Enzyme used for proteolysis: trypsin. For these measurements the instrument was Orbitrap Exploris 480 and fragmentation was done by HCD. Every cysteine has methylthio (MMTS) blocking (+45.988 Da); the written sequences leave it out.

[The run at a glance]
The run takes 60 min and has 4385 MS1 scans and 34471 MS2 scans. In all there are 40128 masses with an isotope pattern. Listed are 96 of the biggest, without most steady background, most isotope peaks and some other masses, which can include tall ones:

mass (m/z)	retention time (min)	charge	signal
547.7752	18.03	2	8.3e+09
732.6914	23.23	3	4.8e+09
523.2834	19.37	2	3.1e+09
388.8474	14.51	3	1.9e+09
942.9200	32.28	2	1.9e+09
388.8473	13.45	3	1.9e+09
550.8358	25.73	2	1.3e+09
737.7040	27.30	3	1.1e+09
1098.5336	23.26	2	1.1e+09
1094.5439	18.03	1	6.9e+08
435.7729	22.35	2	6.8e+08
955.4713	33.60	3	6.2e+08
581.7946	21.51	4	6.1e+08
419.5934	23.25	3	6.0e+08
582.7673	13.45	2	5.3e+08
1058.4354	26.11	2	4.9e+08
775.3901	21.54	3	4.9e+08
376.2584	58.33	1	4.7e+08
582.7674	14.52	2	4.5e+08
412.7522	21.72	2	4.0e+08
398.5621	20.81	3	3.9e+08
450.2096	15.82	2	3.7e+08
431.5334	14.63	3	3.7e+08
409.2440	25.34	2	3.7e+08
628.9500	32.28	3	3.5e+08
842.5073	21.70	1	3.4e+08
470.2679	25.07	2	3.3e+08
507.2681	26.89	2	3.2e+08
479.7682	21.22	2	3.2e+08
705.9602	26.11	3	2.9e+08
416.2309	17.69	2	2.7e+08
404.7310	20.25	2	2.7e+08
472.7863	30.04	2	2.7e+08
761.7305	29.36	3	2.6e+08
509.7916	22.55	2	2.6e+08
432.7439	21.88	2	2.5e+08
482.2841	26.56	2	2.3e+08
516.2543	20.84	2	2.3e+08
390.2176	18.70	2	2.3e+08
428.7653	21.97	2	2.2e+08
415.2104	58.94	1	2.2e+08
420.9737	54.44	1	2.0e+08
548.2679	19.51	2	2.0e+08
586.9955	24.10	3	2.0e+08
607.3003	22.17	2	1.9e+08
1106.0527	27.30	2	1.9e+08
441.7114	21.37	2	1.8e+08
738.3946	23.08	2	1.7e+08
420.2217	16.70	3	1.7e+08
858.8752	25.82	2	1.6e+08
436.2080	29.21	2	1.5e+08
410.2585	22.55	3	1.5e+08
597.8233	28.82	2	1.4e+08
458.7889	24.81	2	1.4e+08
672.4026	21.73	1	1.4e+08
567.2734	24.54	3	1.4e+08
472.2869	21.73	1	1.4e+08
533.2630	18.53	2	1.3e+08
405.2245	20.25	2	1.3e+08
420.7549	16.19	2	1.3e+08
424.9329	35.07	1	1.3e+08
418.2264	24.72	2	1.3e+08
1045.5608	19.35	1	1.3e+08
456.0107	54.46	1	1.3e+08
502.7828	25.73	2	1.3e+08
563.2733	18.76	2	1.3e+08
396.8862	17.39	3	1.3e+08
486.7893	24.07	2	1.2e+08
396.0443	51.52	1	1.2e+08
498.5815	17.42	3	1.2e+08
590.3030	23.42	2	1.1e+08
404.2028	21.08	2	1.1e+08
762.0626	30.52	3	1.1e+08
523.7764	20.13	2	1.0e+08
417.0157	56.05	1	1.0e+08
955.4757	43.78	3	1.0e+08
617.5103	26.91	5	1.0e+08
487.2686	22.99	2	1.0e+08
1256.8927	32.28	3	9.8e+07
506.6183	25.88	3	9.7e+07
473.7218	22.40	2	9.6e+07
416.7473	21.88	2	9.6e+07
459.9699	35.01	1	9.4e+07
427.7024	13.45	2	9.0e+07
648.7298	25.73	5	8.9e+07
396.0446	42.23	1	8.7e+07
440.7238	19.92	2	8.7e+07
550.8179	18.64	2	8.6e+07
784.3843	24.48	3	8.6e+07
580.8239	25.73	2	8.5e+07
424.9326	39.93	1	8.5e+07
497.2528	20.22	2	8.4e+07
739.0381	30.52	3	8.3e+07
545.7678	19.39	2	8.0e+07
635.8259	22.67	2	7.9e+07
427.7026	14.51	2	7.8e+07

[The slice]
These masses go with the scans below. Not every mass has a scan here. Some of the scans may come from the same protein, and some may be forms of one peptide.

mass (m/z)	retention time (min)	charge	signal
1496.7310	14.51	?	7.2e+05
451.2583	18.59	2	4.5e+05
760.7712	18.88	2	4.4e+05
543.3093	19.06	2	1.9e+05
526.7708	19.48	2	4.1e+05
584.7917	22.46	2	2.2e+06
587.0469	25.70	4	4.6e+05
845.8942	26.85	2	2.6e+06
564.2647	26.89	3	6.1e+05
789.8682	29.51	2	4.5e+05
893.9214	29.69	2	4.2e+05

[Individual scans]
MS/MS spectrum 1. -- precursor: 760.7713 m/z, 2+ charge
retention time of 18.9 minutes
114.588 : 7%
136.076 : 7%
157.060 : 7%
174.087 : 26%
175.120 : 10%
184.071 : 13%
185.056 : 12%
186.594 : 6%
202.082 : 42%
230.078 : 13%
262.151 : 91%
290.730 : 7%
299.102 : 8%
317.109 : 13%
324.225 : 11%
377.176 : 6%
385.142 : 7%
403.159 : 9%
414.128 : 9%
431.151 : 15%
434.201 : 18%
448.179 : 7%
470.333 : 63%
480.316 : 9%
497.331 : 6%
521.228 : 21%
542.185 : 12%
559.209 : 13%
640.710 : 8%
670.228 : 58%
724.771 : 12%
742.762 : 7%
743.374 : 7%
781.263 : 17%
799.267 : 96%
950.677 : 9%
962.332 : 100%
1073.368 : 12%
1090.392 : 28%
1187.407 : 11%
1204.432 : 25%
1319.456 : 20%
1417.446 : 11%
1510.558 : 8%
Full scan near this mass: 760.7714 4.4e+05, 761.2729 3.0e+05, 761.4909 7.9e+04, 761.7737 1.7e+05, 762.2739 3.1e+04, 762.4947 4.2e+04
Match: NSDNQYECSGDSR - high
Annotation: y1 (175.12), y2 (262.15), y3 (377.18), y4 (434.20), y5 (521.23), y6 (670.23), y7 (799.27), y8 (962.33), y9 (1090.39), y10 (1204.43), y11 (1319.46), b2 (202.08), b3 (317.11), b4 (431.15), b5 (559.21), y7-H2O (781.26), y9-NH3 (1073.37), y10-NH3 (1187.41), b2-H2O (184.07), b2-NH3 (185.06), b3-H2O (299.10), b4-NH3 (414.13), b5-NH3 (542.19), a2 (174.09), a4 (403.16), int. DN (230.08), imm Y (136.08)

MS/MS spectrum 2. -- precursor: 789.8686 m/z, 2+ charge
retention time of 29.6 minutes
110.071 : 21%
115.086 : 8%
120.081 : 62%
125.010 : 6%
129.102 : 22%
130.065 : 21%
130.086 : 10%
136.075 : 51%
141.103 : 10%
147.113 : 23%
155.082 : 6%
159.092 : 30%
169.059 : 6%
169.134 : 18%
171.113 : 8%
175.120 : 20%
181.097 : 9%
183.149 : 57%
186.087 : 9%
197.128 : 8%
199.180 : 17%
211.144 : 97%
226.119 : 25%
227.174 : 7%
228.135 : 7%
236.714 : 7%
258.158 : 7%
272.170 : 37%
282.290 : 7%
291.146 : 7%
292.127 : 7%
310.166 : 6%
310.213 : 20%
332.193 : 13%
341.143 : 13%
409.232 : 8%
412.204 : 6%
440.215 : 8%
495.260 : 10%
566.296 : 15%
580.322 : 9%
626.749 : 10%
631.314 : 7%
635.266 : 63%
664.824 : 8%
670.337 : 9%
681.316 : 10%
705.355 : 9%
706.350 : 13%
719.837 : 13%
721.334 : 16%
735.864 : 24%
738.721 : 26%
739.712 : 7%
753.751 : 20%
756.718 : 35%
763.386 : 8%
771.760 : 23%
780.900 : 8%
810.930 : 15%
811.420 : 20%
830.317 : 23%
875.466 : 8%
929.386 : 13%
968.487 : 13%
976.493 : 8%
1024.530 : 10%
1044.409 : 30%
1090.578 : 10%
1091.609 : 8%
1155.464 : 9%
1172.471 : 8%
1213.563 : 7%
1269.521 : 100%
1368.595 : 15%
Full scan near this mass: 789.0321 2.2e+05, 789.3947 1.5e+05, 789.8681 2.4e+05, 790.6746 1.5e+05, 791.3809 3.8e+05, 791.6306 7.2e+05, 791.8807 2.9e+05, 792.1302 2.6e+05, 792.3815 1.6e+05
Match: LPVPQDVCDAYGGAK - high
Annotation: y1 (147.11), y4 (332.19), y5 (495.26), y6 (566.30), y7 (681.32), y8 (830.32), y9 (929.39), y10 (1044.41), y11 (1172.47), y12 (1269.52), y12^2 (635.27), y13 (1368.60), b2 (211.14), b3 (310.21), y1-H2O (129.10), y1-NH3 (130.09), y12-NH3^2 (626.75), a2 (183.15), int. PV-CO (169.13), int. GGA (186.09), int. PV (197.13), int. PQ (226.12), int. AYG (292.13), int. PQD (341.14), int. VPQD (440.22), imm Y (136.08)

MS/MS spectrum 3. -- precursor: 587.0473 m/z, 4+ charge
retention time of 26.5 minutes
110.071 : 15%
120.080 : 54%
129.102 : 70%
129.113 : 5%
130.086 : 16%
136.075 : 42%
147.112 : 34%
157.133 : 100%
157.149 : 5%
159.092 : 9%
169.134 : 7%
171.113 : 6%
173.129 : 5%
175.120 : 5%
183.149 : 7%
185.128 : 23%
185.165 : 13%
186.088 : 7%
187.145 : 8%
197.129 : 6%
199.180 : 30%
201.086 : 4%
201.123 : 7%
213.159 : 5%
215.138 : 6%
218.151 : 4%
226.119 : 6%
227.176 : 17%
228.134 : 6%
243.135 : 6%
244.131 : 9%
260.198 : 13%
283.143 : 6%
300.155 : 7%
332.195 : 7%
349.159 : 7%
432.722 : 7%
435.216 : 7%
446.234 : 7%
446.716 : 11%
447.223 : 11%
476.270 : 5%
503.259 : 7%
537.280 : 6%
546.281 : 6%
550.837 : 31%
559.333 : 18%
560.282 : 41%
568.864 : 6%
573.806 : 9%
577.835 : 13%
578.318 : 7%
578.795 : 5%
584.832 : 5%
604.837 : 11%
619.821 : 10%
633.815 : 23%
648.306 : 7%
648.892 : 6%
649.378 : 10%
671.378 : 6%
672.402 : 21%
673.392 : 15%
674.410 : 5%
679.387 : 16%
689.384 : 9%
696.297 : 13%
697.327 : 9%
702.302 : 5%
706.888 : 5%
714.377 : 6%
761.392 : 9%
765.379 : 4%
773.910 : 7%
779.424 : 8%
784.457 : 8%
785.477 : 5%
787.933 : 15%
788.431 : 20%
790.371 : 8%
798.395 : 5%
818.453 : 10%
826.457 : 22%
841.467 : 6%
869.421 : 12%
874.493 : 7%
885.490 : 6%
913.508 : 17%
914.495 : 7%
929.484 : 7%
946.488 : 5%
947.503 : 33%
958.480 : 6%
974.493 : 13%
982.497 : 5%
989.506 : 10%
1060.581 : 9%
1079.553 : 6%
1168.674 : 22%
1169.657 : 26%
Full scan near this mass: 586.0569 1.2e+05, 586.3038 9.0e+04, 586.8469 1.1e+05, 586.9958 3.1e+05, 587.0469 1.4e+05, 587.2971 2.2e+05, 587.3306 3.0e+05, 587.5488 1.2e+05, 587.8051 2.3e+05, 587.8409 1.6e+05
Match: RGSEEHPVINFPLATHYSYK - high
Annotation: y1 (147.11), y4 (560.28), y5 (697.33), y7 (869.42), y7^2 (435.22), y8 (982.50), y9 (1079.55), y16^2 (958.48), b6 (696.30), b8^2 (446.72), b9^2 (503.26), b11^2 (633.82), y1-H2O (129.10), y1-NH3 (130.09), a1 (129.11), imm H (110.07), imm F (120.08), imm Y (136.08)
Probably co-isolated: AIYDKPTANIILNGQK, charge 3, m/z 587.00; its peaks: b2 (185.13), y3 (332.20), y4 (446.23), y6 (672.40), b9 (974.49), y11 (1168.67)

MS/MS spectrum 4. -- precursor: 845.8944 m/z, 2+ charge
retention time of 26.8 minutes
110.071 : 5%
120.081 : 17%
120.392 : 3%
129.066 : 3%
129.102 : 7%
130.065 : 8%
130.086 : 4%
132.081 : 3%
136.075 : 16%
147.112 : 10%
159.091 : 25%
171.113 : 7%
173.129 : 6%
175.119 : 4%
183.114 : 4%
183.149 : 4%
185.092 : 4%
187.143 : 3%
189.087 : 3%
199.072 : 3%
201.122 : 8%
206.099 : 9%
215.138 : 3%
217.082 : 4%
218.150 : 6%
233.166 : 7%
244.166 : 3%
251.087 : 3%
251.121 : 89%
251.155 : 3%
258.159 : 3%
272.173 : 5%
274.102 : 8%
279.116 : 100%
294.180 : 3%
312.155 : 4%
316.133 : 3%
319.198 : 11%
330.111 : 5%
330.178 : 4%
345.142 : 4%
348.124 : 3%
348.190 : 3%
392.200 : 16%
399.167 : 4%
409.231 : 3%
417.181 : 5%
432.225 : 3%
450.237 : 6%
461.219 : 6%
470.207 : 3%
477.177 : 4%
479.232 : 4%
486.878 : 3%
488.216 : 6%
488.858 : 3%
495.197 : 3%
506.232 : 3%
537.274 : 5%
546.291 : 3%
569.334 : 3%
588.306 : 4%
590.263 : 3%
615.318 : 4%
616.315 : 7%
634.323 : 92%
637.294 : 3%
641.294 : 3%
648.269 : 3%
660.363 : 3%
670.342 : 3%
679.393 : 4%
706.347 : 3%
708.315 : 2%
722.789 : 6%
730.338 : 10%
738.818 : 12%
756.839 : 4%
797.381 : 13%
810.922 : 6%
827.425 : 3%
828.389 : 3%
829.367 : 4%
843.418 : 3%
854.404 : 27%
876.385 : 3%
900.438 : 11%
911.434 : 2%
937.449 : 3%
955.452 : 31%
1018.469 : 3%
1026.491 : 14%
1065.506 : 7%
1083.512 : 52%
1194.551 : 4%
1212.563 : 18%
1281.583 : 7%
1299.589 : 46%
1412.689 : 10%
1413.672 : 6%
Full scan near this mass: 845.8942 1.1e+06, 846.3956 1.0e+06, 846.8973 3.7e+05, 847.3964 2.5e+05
Match: MFISEGATGYPSMTAK - high
Annotation: y1 (147.11), y2 (218.15), y3 (319.20), y4 (450.24), y5 (537.27), y6 (634.32), y7 (797.38), y8 (854.40), y9 (955.45), y10 (1026.49), y11 (1083.51), y12 (1212.56), y13 (1299.59), y14 (1412.69), b2 (279.12), b3 (392.20), b4 (479.23), y1-H2O (129.10), y1-NH3 (130.09), y2-NH3 (201.12), y4-H2O (432.23), y6-H2O (616.32), y9-H2O (937.45), y11-H2O (1065.51), y12-H2O (1194.55), y13-H2O (1281.58), y13-H2O^2 (641.29), b4-H2O (461.22), b5-H2O (590.26), b9-H2O (876.39), a2 (251.12), int. GA (129.07), int. PS (185.09), int. SE-CO (189.09), int. SE-H2O (199.07), int. SE (217.08), int. SEG (274.10), int. PSM (316.13), int. FIS-H2O (330.18), int. SEGA (345.14), int. FIS (348.19), int. PSMT (417.18), int. PSMTA (488.22), imm F (120.08), imm Y (136.08)

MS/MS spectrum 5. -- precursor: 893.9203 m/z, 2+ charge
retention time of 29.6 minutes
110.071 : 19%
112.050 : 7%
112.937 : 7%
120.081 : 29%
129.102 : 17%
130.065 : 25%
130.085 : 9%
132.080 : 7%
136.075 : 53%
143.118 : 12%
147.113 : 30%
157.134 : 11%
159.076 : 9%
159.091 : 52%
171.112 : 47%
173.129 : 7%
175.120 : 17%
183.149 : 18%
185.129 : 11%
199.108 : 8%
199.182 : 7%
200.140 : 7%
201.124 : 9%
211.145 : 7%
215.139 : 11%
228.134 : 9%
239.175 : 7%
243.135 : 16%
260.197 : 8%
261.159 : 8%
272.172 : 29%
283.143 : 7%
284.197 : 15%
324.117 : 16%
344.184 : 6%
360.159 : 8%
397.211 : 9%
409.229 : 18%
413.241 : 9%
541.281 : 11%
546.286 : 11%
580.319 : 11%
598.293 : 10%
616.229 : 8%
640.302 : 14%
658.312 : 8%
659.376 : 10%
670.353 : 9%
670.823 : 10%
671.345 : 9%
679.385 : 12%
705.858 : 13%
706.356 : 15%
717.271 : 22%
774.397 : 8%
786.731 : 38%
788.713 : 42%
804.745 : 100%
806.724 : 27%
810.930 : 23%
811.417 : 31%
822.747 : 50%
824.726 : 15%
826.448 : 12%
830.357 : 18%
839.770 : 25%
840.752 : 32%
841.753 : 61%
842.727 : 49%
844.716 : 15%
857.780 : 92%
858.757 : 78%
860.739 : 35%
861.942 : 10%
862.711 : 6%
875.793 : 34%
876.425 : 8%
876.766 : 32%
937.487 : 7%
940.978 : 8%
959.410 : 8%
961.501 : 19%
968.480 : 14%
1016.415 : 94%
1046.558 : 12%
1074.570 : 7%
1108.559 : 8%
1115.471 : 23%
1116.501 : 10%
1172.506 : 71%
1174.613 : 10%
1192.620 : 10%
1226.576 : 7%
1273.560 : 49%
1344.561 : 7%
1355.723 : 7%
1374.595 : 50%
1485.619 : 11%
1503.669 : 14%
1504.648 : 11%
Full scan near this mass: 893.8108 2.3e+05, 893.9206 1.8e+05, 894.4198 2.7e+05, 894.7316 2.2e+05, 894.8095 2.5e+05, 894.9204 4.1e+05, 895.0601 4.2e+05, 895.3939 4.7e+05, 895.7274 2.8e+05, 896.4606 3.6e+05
Match: VALETTGVGEITYECR - high
Annotation: y1 (175.12), y2 (324.12), y4 (616.23), y5 (717.27), y6 (830.36), y7 (959.41), y8 (1016.42), y9 (1115.47), y10 (1172.51), y11 (1273.56), y12 (1374.60), y13 (1503.67), b2 (171.11), b3 (284.20), b4 (413.24), y13-H2O (1485.62), a2 (143.12), int. LET (344.18), imm Y (136.08)

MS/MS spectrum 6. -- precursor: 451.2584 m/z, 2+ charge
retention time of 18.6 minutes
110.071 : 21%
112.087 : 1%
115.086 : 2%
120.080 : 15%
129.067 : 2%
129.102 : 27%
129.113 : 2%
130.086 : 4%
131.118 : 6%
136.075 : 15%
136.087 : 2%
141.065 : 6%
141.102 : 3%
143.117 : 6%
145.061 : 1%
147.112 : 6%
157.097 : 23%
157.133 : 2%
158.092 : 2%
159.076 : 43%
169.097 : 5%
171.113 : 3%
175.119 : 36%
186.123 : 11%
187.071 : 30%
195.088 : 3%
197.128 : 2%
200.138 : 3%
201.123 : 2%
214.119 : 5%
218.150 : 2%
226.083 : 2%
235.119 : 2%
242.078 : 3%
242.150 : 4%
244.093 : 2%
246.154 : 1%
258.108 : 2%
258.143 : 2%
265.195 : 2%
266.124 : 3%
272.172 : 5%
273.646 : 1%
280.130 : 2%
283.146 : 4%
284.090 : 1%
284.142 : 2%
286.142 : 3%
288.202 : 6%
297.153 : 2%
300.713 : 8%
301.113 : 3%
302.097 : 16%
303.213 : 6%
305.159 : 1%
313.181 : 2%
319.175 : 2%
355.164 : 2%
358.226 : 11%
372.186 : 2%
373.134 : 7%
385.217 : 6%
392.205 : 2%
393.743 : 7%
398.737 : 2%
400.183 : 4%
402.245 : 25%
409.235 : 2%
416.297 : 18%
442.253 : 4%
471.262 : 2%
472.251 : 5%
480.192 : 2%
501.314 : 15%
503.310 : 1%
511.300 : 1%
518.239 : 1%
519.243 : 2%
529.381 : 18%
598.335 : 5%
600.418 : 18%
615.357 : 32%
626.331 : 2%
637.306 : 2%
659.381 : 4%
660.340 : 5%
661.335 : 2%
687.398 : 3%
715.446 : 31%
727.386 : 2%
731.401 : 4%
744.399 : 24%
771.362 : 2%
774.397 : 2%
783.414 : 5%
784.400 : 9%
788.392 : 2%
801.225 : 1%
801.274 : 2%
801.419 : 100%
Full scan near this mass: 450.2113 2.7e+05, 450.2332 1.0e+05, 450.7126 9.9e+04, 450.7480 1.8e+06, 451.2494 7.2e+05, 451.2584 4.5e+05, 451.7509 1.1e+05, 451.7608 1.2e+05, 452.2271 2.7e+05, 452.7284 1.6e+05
Match: DADALIKR - high
Annotation: y1 (175.12), y2 (303.21), y3 (416.30), y4 (529.38), y4^2 (265.20), y5 (600.42), y5^2 (300.71), y6 (715.45), y6^2 (358.23), y7^2 (393.74), b2 (187.07), b3 (302.10), b4 (373.13), y1-NH3 (158.09), b3-H2O (284.09), a2 (159.08), p-H2O^2 (442.25), int. ADA (258.11), imm R-NH3 (112.09), imm R (129.11)
Probably co-isolated: VGENVNIR, charge 2, m/z 450.75; its peaks: b2 (157.10), b3 (286.14), y2 (288.20), b4 (400.18), y3 (402.25), y4 (501.31), y5 (615.36), y6 (744.40), y7 (801.42)

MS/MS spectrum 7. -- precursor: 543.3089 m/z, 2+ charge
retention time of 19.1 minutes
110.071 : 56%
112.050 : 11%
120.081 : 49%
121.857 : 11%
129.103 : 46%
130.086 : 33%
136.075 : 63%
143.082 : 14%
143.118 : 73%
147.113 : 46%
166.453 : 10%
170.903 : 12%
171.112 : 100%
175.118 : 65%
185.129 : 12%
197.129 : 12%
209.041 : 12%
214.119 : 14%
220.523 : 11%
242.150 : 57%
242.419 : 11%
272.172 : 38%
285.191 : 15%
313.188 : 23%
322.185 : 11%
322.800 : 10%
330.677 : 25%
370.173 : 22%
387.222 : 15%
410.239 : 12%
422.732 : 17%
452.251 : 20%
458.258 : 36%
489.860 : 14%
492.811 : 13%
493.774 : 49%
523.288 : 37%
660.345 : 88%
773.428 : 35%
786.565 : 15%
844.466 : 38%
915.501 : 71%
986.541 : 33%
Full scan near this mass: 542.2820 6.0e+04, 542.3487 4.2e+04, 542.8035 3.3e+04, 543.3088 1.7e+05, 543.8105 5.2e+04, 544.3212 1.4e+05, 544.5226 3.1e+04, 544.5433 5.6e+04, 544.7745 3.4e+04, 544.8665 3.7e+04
Match: VAAAIHAGTFK - high
Annotation: y1 (147.11), y4 (452.25), y5 (523.29), y6 (660.35), y6^2 (330.68), y7 (773.43), y7^2 (387.22), y8 (844.47), y8^2 (422.73), y9 (915.50), y9^2 (458.26), y10 (986.54), y10^2 (493.77), b2 (171.11), b3 (242.15), b4 (313.19), y1-H2O (129.10), y1-NH3 (130.09), a2 (143.12), a4 (285.19), int. AA (143.08), int. AI (185.13), int. AAA (214.12), int. AIH (322.19), imm H (110.07), imm F (120.08)

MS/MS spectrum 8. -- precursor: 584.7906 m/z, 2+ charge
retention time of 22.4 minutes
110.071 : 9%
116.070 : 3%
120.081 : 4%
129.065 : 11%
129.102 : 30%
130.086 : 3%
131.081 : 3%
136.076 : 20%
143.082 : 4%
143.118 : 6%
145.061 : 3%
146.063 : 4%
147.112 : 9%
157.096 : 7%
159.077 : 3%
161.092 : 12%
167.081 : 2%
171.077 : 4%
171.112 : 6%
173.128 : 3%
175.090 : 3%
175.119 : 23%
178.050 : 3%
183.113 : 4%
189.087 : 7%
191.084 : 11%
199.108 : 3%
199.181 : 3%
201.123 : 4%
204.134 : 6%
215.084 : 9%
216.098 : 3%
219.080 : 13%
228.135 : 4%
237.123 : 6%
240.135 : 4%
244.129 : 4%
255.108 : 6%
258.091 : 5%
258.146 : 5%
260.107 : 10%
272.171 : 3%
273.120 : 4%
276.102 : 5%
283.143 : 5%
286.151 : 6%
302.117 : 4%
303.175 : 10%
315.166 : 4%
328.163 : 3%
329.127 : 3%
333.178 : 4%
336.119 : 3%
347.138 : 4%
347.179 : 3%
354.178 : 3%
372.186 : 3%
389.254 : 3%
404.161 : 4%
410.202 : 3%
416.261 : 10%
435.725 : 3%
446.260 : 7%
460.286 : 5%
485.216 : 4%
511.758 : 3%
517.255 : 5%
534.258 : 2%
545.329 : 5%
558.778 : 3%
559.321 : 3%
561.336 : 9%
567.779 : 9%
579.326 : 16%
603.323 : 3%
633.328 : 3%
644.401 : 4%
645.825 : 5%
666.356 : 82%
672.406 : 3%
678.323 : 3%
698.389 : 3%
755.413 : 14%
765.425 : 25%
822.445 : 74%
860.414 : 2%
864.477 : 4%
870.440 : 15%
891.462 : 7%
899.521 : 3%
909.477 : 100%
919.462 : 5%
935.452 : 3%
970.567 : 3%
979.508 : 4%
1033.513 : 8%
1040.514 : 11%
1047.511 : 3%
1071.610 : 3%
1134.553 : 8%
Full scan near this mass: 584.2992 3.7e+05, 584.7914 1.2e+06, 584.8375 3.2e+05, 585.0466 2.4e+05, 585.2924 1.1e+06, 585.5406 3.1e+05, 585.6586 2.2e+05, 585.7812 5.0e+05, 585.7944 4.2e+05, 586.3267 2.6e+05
Match: GAMSGVSYIQR - high
Annotation: y1 (175.12), y2 (303.18), y3 (416.26), y4 (579.33), y5 (666.36), y6 (765.43), y7 (822.45), y8 (909.48), y9 (1040.51), b2 (129.07), b3 (260.11), b4 (347.14), b5 (404.16), y2-NH3 (286.15), y8-H2O (891.46), y9-H2O^2 (511.76), b4-H2O (329.13), b6-H2O (485.22), int. GV-CO (129.10), int. SG (145.06), int. GV (157.10), int. MS-CO (191.08), int. MS (219.08), int. SGV (244.13), int. MSG-H2O (258.09), int. MSG (276.10), imm Y (136.08)

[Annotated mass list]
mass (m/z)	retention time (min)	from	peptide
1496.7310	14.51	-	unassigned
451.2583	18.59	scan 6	DADALIKR
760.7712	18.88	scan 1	NSDNQYECSGDSR
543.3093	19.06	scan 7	VAAAIHAGTFK
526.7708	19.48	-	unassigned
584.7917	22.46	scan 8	GAMSGVSYIQR
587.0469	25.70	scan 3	RGSEEHPVINFPLATHYSYK
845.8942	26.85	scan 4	MFISEGATGYPSMTAK
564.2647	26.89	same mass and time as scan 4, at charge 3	MFISEGATGYPSMTAK
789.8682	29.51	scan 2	LPVPQDVCDAYGGAK
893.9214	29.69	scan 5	VALETTGVGEITYECR